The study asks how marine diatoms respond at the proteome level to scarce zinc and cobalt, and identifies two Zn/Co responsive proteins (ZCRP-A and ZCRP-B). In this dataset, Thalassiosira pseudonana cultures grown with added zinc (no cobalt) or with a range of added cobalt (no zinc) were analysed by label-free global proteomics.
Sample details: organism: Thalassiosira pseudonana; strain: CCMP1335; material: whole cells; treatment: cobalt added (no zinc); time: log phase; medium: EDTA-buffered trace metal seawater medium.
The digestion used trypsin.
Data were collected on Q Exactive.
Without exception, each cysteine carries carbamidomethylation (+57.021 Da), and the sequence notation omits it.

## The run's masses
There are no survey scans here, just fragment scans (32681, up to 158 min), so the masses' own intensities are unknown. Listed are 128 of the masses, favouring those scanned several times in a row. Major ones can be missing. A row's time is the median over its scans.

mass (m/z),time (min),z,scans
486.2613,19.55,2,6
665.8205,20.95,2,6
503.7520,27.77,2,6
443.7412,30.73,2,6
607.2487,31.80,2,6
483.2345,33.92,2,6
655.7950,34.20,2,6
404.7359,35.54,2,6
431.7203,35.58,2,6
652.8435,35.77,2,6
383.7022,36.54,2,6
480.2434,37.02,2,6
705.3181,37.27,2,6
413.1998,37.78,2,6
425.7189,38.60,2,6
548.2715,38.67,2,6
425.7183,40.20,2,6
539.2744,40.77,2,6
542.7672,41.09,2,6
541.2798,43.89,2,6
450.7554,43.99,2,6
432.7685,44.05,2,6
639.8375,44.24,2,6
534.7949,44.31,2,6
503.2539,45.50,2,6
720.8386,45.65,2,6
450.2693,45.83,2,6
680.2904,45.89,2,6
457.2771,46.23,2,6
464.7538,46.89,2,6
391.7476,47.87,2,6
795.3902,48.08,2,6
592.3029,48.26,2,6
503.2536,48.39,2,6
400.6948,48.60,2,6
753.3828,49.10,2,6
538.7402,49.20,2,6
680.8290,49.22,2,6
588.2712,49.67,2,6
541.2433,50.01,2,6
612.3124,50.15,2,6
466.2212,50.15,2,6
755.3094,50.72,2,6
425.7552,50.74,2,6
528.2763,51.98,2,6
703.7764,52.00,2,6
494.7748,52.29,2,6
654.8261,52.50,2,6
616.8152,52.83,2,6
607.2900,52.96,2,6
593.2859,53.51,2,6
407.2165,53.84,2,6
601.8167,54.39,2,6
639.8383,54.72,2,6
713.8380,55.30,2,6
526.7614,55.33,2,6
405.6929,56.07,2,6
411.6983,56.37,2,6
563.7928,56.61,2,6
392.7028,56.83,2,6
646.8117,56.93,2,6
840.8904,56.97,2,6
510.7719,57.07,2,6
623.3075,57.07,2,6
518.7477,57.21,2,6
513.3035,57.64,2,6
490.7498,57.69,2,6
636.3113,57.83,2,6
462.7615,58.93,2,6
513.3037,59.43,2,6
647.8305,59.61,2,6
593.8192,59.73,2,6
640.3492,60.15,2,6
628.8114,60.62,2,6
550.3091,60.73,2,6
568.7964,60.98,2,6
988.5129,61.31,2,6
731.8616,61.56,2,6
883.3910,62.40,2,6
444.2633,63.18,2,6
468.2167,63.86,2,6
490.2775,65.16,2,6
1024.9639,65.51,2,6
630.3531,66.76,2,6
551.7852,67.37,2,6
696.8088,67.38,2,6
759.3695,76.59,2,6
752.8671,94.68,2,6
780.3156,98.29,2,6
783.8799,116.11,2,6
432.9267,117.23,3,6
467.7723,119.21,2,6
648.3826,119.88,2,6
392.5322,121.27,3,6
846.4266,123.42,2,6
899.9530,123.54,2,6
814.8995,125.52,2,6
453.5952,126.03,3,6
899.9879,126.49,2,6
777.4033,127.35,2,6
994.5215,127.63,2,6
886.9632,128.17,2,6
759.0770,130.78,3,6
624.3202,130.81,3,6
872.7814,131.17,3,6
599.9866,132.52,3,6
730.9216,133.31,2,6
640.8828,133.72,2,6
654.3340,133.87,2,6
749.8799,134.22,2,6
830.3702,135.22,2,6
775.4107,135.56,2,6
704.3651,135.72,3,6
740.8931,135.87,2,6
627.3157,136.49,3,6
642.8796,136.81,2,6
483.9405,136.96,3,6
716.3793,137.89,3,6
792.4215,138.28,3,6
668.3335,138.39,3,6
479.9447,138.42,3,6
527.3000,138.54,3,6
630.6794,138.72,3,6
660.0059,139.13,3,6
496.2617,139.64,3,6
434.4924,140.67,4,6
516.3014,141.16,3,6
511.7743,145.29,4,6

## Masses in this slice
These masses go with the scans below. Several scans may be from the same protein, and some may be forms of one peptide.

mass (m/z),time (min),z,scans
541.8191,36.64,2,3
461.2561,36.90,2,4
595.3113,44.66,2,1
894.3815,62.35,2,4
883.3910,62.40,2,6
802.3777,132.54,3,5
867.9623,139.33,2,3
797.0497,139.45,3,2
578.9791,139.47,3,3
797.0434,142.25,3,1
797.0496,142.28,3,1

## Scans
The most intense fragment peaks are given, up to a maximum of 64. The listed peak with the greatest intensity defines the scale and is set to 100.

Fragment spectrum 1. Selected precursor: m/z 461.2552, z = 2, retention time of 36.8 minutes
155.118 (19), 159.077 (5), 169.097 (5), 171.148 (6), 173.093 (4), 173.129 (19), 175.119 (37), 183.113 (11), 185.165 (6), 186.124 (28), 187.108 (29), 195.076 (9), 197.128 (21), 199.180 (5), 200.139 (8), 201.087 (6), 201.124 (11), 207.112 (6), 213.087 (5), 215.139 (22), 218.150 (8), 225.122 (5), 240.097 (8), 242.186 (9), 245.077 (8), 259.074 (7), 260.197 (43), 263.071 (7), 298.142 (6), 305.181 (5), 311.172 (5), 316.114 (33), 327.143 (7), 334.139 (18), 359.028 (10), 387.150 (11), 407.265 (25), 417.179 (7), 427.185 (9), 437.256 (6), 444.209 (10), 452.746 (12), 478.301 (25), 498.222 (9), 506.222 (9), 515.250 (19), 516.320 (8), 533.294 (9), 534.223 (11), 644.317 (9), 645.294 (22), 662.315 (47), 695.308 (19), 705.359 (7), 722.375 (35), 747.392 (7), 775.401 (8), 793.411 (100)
What it could be:
#1 KAEDAFLK [very high]
From: Adenosylhomocysteinase (AHC3, B8C553, Thalassiosira pseudonana)
Peak assignments:
mz,ion
173.093,internal-AE-CO
183.113,b(2)-NH3
200.139,b(2)
201.087,internal-AE
242.186,y(2)-H2O
245.077,internal-ED
260.197,y(2)
311.172,b(3)-H2O
316.114,internal-AED
334.139,internal-DAF
387.150,internal-AEDA
407.265,y(3)
427.185,b(4)-NH3
444.209,b(4)
452.746,prec-NH3 2+
478.301,y(4)
498.222,b(5)-NH3
515.250,b(5)
645.294,b(6)-NH3
662.315,b(6)
722.375,y(6)
775.401,b(7)
793.411,y(7)

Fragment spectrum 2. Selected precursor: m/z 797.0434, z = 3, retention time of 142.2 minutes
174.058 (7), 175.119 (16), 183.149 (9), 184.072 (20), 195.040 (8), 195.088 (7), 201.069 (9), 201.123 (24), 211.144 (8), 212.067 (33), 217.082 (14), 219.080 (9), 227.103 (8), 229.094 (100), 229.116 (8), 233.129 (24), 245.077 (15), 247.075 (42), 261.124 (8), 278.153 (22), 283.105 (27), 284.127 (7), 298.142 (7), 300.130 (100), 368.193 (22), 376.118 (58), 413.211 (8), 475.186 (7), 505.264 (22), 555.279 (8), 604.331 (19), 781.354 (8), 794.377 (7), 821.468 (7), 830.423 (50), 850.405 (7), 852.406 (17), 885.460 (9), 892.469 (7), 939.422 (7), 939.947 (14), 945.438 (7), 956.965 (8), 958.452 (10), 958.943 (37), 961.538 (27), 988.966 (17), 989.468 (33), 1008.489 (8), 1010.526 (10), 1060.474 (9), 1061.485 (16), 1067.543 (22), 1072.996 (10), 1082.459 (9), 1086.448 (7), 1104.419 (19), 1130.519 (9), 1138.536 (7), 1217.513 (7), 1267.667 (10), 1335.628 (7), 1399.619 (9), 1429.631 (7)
What it could be:
#1 NNAIVGNIGHFDNEIDM[Oxidation]AGLMK [high]
From: Adenosylhomocysteinase (AHC3, B8C553, Thalassiosira pseudonana)
Peak assignments:
mz,ion
212.067,b(2)-NH3
229.094,b(2)
261.124,y(2)-NH3
278.153,y(2)
283.105,b(3)-NH3
300.130,b(3)
413.211,b(4)
781.354,y(7)
939.422,y(17) 2+
956.965,y(18)-CH4SO 2+
988.966,y(18) 2+
989.468,y(18) 2+ isotope
1335.628,y(12)-CH4SO
1399.619,y(12)

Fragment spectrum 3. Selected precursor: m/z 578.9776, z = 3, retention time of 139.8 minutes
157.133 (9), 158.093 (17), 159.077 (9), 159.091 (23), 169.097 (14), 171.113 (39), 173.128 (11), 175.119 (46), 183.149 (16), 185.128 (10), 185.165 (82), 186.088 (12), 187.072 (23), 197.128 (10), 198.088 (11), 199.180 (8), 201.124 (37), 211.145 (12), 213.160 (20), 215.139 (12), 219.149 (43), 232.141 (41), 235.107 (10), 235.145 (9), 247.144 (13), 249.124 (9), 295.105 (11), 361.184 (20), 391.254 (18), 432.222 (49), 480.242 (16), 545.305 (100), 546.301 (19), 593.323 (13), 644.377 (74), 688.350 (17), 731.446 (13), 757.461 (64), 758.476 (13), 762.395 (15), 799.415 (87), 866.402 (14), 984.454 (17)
What it could be:
#1 FVFENGNGIIVLAEGR [very high]
From: Adenosylhomocysteinase (AHC3, B8C553, Thalassiosira pseudonana)
Peak assignments:
mz,ion
157.133,internal-LA-CO
158.093,y(1)-NH3
159.077,internal-EG-CO
171.113,internal-GI
175.119,y(1)
185.128,internal-LA
185.165,internal-IV-CO
187.072,internal-EG
213.160,internal-IV
219.149,a(2)
232.141,y(2)
247.144,b(2)
361.184,y(3)
432.222,y(4)
545.305,y(5)
644.377,y(6)
757.461,y(7)

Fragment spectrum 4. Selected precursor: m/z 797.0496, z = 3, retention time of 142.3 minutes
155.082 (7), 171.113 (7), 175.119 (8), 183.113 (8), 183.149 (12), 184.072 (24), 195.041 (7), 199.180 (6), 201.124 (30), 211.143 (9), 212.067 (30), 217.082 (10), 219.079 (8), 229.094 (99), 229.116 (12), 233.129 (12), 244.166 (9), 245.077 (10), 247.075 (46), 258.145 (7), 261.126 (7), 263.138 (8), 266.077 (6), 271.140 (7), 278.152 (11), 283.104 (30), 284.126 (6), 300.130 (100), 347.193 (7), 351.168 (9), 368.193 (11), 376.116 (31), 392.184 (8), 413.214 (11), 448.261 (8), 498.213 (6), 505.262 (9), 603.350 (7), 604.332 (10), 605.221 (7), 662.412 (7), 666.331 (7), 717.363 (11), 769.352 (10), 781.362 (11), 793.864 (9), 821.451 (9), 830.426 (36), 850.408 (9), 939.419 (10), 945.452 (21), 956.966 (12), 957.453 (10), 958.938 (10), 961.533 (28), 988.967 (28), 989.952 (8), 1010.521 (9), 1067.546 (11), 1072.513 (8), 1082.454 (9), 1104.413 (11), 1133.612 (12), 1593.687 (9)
Same precursor as scan 2 and at about the same time. The peaks in common include that scan's b(2), b(3), b(4), y(2), y(7), y(17) 2+ and y(18) 2+.
What it could be:
#1 NNAIVGNIGHFDNEIDM[Oxidation]AGLMK [high]
From: Adenosylhomocysteinase (AHC3, B8C553, Thalassiosira pseudonana)
Peak assignments:
mz,ion
212.067,b(2)-NH3
229.094,b(2)
261.126,y(2)-NH3
271.140,internal-VGN
278.152,y(2)
283.104,b(3)-NH3
300.130,b(3)
413.214,b(4)
448.261,y(4)
666.331,y(6)
717.363,y(7)-CH4SO
781.362,y(7)
939.419,y(17) 2+
956.966,y(18)-CH4SO 2+
988.967,y(18) 2+
1072.513,y(20)-NH3 2+
1593.687,y(14)

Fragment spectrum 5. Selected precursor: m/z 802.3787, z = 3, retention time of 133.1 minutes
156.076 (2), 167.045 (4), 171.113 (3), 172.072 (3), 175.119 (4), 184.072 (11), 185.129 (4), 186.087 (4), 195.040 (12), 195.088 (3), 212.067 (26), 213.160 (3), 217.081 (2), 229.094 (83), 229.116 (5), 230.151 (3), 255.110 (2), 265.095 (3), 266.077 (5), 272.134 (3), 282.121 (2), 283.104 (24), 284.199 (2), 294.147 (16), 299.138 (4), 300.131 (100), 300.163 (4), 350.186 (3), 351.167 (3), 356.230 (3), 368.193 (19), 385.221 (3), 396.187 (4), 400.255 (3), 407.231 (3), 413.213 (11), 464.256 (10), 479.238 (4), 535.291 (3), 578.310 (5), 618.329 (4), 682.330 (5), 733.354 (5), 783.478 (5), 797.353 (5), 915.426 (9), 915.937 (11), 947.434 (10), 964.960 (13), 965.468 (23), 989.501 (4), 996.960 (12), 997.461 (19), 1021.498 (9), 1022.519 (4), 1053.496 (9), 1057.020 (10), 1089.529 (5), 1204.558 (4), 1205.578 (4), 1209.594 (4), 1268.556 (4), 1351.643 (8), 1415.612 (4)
Against scan 4, this peptide measures about 15.99 Da heavier. Recurring here: that scan's b(2), b(3) and b(4). Shifted by that mass, divided by the ion's charge: scan 4's y(2) to 294.147, y(4) to 464.256, y(6) to 682.330, y(7) to 797.353, y(17) 2+ to 947.434.
What it could be:
#1 NNAIVGNIGHFDNEIDM[Oxidation]AGLM[Oxidation]K [very high]
From: Adenosylhomocysteinase (AHC3, B8C553, Thalassiosira pseudonana)
Peak assignments:
mz,ion
171.113,internal-IG
172.072,internal-GN
185.129,internal-AI
186.087,internal-NA
195.088,internal-GH
212.067,b(2)-NH3
213.160,internal-IV
229.094,b(2)
229.116,internal-ID
230.151,y(2)-CH4SO
272.134,a(3)
282.121,b(3)-H2O
283.104,b(3)-NH3
284.199,internal-AIV
294.147,y(2)
300.131,b(3)
385.221,a(4)
396.187,b(4)-NH3
400.255,y(4)-CH4SO
407.231,y(3)
413.213,b(4)
464.256,y(4)
535.291,y(5)
618.329,y(6)-CH4SO
682.330,y(6)
733.354,y(7)-CH4SO
797.353,y(7)
915.426,y(17)-CH4SO 2+
947.434,y(17) 2+
964.960,y(18)-CH4SO 2+
965.468,y(18)-CH4SO 2+ isotope
996.960,y(18) 2+
997.461,y(18) 2+ isotope
1021.498,y(19)-CH4SO 2+
1053.496,y(19) 2+
1089.529,y(10)-CH4SO
1204.558,y(11)-CH4SO
1268.556,y(11)
1415.612,y(12)

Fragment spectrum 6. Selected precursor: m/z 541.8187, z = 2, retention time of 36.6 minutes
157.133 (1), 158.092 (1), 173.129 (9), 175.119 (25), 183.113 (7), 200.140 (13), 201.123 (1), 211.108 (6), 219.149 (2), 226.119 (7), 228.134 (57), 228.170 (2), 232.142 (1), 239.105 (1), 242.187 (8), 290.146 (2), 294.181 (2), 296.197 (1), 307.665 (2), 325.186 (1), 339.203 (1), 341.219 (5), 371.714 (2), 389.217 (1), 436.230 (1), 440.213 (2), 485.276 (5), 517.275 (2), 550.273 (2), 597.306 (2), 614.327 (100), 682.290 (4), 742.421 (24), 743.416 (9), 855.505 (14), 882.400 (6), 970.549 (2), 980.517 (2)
What it could be:
#1 INIKPQVDR [very high]
From: Adenosylhomocysteinase (AHC3, B8C553, Thalassiosira pseudonana)
Peak assignments:
mz,ion
158.092,y(1)-NH3
175.119,y(1)
200.140,a(2)
211.108,b(2)-NH3
226.119,internal-PQ
228.134,b(2)
242.187,internal-IK
290.146,y(2)
307.665,y(5) 2+
325.186,internal-PQV
339.203,b(6)-NH3 2+
341.219,b(3)
371.714,y(6) 2+
389.217,y(3)
440.213,internal-PQVD
485.276,y(8) 2+
517.275,y(4)
597.306,y(5)-NH3
614.327,y(5)
742.421,y(6)
855.505,y(7)

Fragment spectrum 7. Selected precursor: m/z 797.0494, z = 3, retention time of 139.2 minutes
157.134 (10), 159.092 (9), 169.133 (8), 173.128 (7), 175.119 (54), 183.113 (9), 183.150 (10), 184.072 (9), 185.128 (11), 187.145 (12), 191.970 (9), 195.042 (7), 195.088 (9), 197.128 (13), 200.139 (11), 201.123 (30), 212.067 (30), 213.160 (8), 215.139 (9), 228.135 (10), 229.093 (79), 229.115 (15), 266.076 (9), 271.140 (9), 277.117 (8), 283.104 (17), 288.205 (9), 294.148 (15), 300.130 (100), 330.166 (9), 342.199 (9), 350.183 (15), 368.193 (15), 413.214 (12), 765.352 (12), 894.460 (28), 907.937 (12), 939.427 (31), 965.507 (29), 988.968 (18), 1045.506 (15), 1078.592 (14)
The same precursor as scan 4, but 3 min earlier. A modification may sit on another residue here, which would move the fragments between the two sites. The peaks in common include that scan's b(2), b(3), b(4), y(17) 2+ and y(18) 2+.
What it could be:
#1 NNAIVGNIGHFDNEIDMAGLM[Oxidation]K [moderate]
#2 NNAIVGNIGHFDNEIDM[Oxidation]AGLMK [very low]
From: Adenosylhomocysteinase (AHC3, B8C553, Thalassiosira pseudonana)
Peak assignments (top candidate):
mz,ion
157.134,internal-AI-CO
185.128,internal-AI
195.088,internal-GH
200.139,internal-NI-CO
212.067,b(2)-NH3
213.160,internal-IV
228.135,internal-NI
229.093,b(2)
271.140,internal-VGN
283.104,b(3)-NH3
294.148,y(2)
300.130,b(3)
413.214,b(4)
939.427,y(17) 2+
988.968,y(18) 2+
1045.506,y(19) 2+

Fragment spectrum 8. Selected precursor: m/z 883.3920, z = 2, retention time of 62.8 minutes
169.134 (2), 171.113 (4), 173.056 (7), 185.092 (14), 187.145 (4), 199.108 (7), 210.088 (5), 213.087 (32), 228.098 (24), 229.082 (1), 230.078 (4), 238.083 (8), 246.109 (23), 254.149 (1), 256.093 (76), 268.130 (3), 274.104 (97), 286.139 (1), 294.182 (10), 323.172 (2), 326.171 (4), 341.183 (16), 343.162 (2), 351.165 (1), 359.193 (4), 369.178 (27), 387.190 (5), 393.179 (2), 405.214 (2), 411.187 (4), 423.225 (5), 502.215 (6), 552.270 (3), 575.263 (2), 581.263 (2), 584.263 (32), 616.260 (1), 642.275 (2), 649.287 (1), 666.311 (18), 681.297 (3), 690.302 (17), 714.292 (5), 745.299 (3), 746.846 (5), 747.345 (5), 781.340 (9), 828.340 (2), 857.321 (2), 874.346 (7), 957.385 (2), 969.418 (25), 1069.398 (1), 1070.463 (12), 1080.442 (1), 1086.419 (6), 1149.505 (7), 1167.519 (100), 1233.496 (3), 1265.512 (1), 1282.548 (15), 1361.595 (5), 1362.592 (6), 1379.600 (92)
What it could be:
#1 DGTLPDPTSTDNEEFK [very high]
From: Adenosylhomocysteinase (AHC3, B8C553, Thalassiosira pseudonana)
Peak assignments:
mz,ion
171.113,internal-PT-CO
173.056,b(2)
185.092,internal-PD-CO
199.108,internal-PT
213.087,internal-PD
230.078,internal-DN
246.109,a(3)
256.093,b(3)-H2O
268.130,internal-PTS-H2O
274.104,b(3)
286.139,internal-PTS
294.182,y(2)
326.171,internal-LPD
359.193,a(4)
369.178,b(4)-H2O
387.190,b(4)
405.214,y(3)-H2O
411.187,internal-PDPT
423.225,y(3)
502.215,internal-PTSTD
552.270,y(4)
575.263,y(10)-H2O 2+
581.263,b(6)-H2O
584.263,y(10) 2+
616.260,internal-PTSTDN
649.287,y(5)-NH3
666.311,y(5)
681.297,y(12)-H2O 2+
690.302,y(12) 2+
746.846,y(13) 2+
747.345,y(13) 2+ isotope
781.340,y(6)
969.418,y(8)
1070.463,y(9)
1149.505,y(10)-H2O
1167.519,y(10)
1265.512,y(11)-NH3
1282.548,y(11)
1361.595,y(12)-H2O
1362.592,y(12)-H2O isotope
1379.600,y(12)

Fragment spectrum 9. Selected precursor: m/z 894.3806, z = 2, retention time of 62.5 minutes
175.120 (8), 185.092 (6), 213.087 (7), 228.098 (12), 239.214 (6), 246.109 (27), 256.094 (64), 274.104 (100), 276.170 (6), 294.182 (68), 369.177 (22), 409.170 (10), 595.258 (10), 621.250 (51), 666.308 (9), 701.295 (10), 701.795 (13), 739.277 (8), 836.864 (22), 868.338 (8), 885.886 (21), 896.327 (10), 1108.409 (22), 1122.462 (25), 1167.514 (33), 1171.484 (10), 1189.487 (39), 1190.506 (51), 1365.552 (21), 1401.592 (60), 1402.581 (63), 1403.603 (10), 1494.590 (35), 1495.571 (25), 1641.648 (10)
Against scan 8, this peptide measures about 21.98 Da heavier. Shared peaks include scan 8's b(3), y(2), y(5) and y(10). Moved by the same mass, divided by the ion's charge: scan 8's y(12) to 1401.592, y(12) 2+ to 701.295.
What it could be:
#1 DGTLPDPTSTDNEEFK, carrying a sodium ion in place of a proton (+21.982 Da) at an undetermined site [high]
From: Adenosylhomocysteinase (AHC3, B8C553, Thalassiosira pseudonana)
Peak assignments:
mz,ion
246.109,a(3)
256.094,b(3)-H2O
274.104,b(3)
276.170,y(2)-H2O
294.182,y(2)
369.177,b(4)-H2O
621.250,b(6)
666.308,y(5)
701.295,y(12) 2+
701.795,y(12) 2+ isotope
836.864,y(15) 2+
885.886,prec-NH3 2+
1122.462,b(11)
1167.514,y(10)
1365.552,b(13)
1401.592,y(12)
1494.590,b(14)
1641.648,b(15)

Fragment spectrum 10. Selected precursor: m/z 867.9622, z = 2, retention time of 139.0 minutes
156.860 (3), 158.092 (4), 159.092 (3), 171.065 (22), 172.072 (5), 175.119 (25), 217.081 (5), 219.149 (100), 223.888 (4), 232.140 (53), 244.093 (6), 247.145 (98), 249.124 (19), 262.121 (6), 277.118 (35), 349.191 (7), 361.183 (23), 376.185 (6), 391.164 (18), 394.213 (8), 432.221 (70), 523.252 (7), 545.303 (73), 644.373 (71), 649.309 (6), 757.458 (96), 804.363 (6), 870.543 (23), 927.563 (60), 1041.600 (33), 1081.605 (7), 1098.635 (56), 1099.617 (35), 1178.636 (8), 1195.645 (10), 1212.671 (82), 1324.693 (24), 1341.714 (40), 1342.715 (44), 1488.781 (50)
The same neutral mass as scan 3, at another charge. The peaks in common include scan 3's b(2), y(1), y(2), y(3), y(4), y(5), y(6) and y(7).
What it could be:
#1 FVFENGNGIIVLAEGR [very high]
From: Adenosylhomocysteinase (AHC3, B8C553, Thalassiosira pseudonana)
Peak assignments:
mz,ion
158.092,y(1)-NH3
172.072,internal-NG
175.119,y(1)
219.149,a(2)
232.140,y(2)
244.093,internal-EN
247.145,b(2)
249.124,internal-FE-CO
277.118,internal-FE
361.183,y(3)
376.185,internal-VFE
391.164,internal-FEN
394.213,b(3)
432.221,y(4)
523.252,b(4)
545.303,y(5)
644.373,y(6)
757.458,y(7)
870.543,y(8)
927.563,y(9)
1041.600,y(10)
1081.605,y(11)-NH3
1098.635,y(11)
1195.645,y(12)-NH3
1212.671,y(12)
1324.693,y(13)-NH3
1341.714,y(13)
1342.715,y(13) isotope
1488.781,y(14)

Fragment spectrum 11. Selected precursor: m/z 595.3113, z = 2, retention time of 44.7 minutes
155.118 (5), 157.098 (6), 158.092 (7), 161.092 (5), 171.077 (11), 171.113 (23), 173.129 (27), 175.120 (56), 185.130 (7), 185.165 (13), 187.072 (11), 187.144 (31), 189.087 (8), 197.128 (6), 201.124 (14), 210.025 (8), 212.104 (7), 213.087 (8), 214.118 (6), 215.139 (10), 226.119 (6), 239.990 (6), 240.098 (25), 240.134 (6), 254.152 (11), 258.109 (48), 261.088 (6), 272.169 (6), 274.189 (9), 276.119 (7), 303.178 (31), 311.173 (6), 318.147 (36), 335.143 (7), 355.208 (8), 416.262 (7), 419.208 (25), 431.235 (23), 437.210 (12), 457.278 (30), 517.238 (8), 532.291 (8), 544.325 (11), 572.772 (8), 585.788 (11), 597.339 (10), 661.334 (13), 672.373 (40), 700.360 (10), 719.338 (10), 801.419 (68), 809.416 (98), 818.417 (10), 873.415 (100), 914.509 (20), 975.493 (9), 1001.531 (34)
What it could be:
#1 STSIEQLQGAR [very high]
From: Uncharacterized protein (THAPSDRAFT_22199, B8BZ09, Thalassiosira pseudonana)
Peak assignments:
mz,ion
158.092,y(1)-NH3
161.092,a(2)
171.077,b(2)-H2O
175.120,y(1)
189.087,b(2)
258.109,b(3)-H2O
276.119,b(3)
303.178,y(3)
431.235,y(4)
544.325,y(5)
672.373,y(6)
801.419,y(7)
914.509,y(8)
1001.531,y(9)

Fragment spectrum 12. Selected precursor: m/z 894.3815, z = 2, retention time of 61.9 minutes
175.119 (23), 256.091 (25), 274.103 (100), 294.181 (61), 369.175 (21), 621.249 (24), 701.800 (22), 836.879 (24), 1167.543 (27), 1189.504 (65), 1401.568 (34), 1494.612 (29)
What it could be:
#1 DGTLPDPTSTDNEEFK plus a sodium ion in place of a proton (+21.982 Da), site not determined [low]
From: Adenosylhomocysteinase (AHC3, B8C553, Thalassiosira pseudonana), if the peptide is right
Peak assignments:
mz,ion
256.091,b(3)-H2O
274.103,b(3)
294.181,y(2)
369.175,b(4)-H2O
836.879,y(15) 2+
1189.504,y(10)
1401.568,y(12)
1494.612,b(14)

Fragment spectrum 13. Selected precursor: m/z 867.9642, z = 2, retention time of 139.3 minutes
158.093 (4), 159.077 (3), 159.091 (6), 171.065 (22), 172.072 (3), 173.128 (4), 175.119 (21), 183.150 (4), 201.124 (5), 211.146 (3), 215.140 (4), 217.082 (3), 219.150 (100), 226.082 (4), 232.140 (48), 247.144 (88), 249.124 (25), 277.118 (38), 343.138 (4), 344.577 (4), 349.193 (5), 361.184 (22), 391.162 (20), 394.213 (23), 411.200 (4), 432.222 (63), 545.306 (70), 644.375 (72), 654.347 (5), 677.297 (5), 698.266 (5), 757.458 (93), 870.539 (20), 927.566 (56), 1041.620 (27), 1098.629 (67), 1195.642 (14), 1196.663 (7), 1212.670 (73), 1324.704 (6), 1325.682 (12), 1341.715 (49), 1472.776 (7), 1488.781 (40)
The same neutral mass as scan 3, at another charge. The peaks in common include scan 3's b(2), y(1), y(2), y(3), y(4), y(5), y(6) and y(7).
What it could be:
#1 FVFENGNGIIVLAEGR [very high]
From: Adenosylhomocysteinase (AHC3, B8C553, Thalassiosira pseudonana)
Peak assignments:
mz,ion
158.093,y(1)-NH3
172.072,internal-NG
175.119,y(1)
219.150,a(2)
232.140,y(2)
247.144,b(2)
249.124,internal-FE-CO
277.118,internal-FE
343.138,internal-NGNG
361.184,y(3)
391.162,internal-FEN
394.213,b(3)
432.222,y(4)
545.306,y(5)
644.375,y(6)
677.297,b(6)-NH3
757.458,y(7)
870.539,y(8)
927.566,y(9)
1098.629,y(11)
1195.642,y(12)-NH3
1212.670,y(12)
1341.715,y(13)
1488.781,y(14)

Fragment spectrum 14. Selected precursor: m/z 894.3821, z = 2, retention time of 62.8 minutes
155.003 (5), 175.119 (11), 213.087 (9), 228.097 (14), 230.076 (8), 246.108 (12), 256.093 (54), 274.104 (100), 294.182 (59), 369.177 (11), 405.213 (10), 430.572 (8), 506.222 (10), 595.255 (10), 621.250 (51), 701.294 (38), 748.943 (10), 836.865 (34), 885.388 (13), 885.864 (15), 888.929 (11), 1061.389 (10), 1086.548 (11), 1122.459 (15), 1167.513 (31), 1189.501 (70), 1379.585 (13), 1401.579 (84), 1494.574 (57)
What it could be:
#1 DGTLPDPTSTDNEEFK with a sodium ion in place of a proton (+21.982 Da) (unlocalised) [low]
From: Adenosylhomocysteinase (AHC3, B8C553, Thalassiosira pseudonana), if the peptide is right
Peak assignments:
mz,ion
230.076,internal-DN
246.108,a(3)
256.093,b(3)-H2O
274.104,b(3)
294.182,y(2)
369.177,b(4)-H2O
405.213,y(3)-H2O
621.250,b(6)
701.294,y(12) 2+
836.865,y(15) 2+
885.864,prec-NH3 2+
1122.459,b(11)
1167.513,y(10)
1401.579,y(12)
1494.574,b(14)

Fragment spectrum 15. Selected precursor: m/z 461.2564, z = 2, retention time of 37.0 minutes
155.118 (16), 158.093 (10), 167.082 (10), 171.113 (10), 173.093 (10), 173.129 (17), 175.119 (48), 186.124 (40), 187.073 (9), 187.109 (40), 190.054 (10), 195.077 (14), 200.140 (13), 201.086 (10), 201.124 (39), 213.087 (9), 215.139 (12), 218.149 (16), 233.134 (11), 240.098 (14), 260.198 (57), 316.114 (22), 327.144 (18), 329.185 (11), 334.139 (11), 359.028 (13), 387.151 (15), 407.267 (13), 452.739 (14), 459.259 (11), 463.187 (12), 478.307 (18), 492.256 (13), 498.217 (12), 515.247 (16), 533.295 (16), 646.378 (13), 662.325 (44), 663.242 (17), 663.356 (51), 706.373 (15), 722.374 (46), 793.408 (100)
Same precursor as scan 1 and at about the same time. The peaks in common include that scan's b(2), b(5), y(2), y(3), y(4), y(6) and y(7).
What it could be:
#1 KAEDAFLK [very high]
From: Adenosylhomocysteinase (AHC3, B8C553, Thalassiosira pseudonana)
Peak assignments:
mz,ion
200.140,b(2)
260.198,y(2)
316.114,internal-AED
329.185,b(3)
334.139,internal-DAF
387.151,internal-AEDA
407.267,y(3)
452.739,prec-NH3 2+
463.187,internal-EDAF
478.307,y(4)
498.217,b(5)-NH3
515.247,b(5)
722.374,y(6)
793.408,y(7)

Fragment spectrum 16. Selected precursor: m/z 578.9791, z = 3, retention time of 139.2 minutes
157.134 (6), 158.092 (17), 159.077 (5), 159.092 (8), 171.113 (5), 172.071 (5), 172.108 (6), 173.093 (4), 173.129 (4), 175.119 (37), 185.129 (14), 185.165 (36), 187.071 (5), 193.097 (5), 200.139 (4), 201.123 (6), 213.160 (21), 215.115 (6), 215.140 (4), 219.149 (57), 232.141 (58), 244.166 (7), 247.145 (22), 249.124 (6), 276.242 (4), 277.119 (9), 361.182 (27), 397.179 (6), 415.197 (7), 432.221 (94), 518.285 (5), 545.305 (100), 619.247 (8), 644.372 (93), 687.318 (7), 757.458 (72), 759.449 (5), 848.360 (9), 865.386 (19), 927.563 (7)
The same neutral mass as scan 13, at another charge and at about the same time. Shared peaks include scan 13's y(1), y(2), y(3), y(4), y(5), y(6), y(7) and y(9).
What it could be:
#1 FVFENGNGIIVLAEGR [very high]
From: Adenosylhomocysteinase (AHC3, B8C553, Thalassiosira pseudonana)
Peak assignments:
mz,ion
157.134,internal-LA-CO
158.092,y(1)-NH3
159.077,internal-EG-CO
171.113,internal-GI
172.071,internal-NG
175.119,y(1)
185.129,internal-LA
185.165,internal-IV-CO
187.071,internal-EG
213.160,internal-IV
215.115,y(2)-NH3
219.149,a(2)
232.141,y(2)
247.145,b(2)
249.124,internal-FE-CO
277.119,internal-FE
361.182,y(3)
415.197,y(4)-NH3
432.221,y(4)
545.305,y(5)
644.372,y(6)
757.458,y(7)
848.360,b(8)-NH3
865.386,b(8)
927.563,y(9)

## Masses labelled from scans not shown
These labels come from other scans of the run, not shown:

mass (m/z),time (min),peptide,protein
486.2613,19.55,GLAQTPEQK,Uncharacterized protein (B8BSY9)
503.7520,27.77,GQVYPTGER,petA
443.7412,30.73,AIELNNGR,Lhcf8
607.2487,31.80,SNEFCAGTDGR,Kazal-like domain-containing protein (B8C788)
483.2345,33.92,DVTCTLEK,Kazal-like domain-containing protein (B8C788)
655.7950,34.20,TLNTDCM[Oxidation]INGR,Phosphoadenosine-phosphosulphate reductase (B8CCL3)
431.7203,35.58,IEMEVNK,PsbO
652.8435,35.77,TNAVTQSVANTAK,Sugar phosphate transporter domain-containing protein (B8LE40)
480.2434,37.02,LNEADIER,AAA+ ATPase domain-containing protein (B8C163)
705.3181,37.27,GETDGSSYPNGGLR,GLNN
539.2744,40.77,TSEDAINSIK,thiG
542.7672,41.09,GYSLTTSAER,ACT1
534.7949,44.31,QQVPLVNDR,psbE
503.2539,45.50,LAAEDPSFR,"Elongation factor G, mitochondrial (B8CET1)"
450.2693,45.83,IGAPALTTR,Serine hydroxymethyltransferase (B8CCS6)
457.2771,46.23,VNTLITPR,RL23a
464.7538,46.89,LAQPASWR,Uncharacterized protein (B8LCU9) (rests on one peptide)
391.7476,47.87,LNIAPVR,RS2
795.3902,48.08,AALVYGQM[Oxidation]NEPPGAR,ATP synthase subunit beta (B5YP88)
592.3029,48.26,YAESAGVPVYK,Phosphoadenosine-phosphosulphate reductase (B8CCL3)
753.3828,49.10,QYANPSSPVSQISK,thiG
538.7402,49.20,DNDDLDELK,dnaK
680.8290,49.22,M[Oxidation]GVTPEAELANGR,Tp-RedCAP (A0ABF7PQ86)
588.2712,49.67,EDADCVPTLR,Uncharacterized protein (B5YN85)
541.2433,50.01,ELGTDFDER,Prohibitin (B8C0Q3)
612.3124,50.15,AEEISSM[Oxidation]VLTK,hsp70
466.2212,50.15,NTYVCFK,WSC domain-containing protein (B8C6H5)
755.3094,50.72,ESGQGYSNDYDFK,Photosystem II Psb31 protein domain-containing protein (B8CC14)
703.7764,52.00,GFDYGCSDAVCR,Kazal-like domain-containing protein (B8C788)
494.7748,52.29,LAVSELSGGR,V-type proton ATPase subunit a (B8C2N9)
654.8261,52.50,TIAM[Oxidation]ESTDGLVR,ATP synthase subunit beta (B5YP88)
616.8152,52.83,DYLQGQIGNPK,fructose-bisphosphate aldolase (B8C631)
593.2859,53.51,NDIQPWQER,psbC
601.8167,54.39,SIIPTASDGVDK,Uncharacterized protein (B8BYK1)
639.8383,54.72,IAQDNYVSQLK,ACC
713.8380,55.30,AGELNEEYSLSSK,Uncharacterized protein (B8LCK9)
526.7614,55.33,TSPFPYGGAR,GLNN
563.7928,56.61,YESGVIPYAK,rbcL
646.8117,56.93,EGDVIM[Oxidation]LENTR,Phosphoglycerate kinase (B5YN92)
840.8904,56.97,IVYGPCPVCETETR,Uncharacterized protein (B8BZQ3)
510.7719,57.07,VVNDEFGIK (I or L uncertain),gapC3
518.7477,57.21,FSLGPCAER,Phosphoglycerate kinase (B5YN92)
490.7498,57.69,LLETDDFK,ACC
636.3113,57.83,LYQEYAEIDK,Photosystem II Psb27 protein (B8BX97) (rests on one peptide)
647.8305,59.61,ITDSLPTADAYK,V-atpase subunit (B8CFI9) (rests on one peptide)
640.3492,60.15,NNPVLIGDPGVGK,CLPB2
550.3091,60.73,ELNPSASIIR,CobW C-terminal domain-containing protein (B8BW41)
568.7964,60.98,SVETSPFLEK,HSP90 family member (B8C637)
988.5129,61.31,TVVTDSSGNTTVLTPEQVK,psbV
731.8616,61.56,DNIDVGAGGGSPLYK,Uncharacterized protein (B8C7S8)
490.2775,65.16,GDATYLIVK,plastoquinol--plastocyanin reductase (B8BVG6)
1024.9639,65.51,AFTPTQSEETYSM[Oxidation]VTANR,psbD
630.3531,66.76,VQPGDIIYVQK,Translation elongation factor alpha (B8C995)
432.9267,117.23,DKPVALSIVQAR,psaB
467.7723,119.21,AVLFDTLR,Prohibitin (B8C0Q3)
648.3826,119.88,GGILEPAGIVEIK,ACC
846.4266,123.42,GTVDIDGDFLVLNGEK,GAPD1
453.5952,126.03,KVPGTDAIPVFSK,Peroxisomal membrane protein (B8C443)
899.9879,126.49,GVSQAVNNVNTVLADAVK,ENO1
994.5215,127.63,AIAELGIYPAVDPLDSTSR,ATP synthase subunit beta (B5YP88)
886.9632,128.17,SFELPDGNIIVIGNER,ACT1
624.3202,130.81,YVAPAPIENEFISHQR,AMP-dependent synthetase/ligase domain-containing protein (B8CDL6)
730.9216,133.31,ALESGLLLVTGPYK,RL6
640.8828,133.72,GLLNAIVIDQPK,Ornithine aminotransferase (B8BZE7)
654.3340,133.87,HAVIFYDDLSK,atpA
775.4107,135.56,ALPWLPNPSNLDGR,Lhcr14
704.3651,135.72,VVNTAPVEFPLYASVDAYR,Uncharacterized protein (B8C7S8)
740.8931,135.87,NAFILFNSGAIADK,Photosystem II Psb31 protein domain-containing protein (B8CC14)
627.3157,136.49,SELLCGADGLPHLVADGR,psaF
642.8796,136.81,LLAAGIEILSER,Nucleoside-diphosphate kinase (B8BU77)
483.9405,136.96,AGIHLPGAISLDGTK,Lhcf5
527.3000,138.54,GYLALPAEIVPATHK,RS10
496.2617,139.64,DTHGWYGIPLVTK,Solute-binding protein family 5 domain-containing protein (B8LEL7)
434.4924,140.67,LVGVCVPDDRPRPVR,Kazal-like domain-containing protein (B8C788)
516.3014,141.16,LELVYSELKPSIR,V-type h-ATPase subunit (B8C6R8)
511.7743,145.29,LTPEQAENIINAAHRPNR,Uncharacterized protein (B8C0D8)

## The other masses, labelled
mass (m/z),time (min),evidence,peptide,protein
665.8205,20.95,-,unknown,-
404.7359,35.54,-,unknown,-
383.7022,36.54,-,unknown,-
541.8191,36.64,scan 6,INIKPQVDR,AHC3
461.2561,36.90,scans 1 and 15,KAEDAFLK,AHC3
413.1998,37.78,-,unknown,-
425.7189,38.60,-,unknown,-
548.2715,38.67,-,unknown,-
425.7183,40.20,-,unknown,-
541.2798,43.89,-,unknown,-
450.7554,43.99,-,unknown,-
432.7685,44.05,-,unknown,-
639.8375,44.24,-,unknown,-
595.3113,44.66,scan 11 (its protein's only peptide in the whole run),STSIEQLQGAR,Uncharacterized protein (B8BZ09) (rests on one peptide)
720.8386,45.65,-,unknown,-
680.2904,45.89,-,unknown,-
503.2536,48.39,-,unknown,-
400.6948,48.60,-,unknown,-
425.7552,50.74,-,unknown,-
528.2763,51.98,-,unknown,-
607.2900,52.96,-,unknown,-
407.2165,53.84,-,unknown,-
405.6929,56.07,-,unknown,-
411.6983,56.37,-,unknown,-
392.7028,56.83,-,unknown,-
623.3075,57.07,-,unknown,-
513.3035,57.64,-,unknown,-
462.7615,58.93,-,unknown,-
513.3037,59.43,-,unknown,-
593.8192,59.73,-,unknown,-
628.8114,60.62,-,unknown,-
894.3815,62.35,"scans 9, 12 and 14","DGTLPDPTSTDNEEFK plus a sodium ion in place of a proton (+21.982 Da), site not determined",AHC3
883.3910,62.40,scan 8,DGTLPDPTSTDNEEFK,AHC3
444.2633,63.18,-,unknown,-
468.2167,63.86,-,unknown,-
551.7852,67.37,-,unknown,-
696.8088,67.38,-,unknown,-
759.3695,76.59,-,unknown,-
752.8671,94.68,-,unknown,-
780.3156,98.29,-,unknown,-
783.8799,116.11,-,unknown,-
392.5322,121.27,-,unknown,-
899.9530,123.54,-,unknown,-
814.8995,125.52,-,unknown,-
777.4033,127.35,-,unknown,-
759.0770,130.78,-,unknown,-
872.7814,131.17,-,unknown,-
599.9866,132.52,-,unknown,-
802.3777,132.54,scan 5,NNAIVGNIGHFDNEIDM[Oxidation]AGLM[Oxidation]K,AHC3
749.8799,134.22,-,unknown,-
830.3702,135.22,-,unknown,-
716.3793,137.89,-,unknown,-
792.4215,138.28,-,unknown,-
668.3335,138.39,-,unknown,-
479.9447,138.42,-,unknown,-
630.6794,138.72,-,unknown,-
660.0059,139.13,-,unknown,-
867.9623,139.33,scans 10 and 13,FVFENGNGIIVLAEGR,AHC3
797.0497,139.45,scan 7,NNAIVGNIGHFDNEIDMAGLM[Oxidation]K (site uncertain),AHC3
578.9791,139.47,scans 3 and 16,FVFENGNGIIVLAEGR,AHC3
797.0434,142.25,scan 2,NNAIVGNIGHFDNEIDM[Oxidation]AGLMK,AHC3
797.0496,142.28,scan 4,NNAIVGNIGHFDNEIDM[Oxidation]AGLMK,AHC3

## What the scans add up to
- Scans 1, 2, 3, 4, 5, 6, 7, 8, 9, 10, 13, 15 and 16: 5 peptides of Adenosylhomocysteinase (AHC3, B8C553, Thalassiosira pseudonana). These scans cover residues 149-172, 339-360 and 365-389 of its 481 residues. Scans 12 and 14 may belong here too.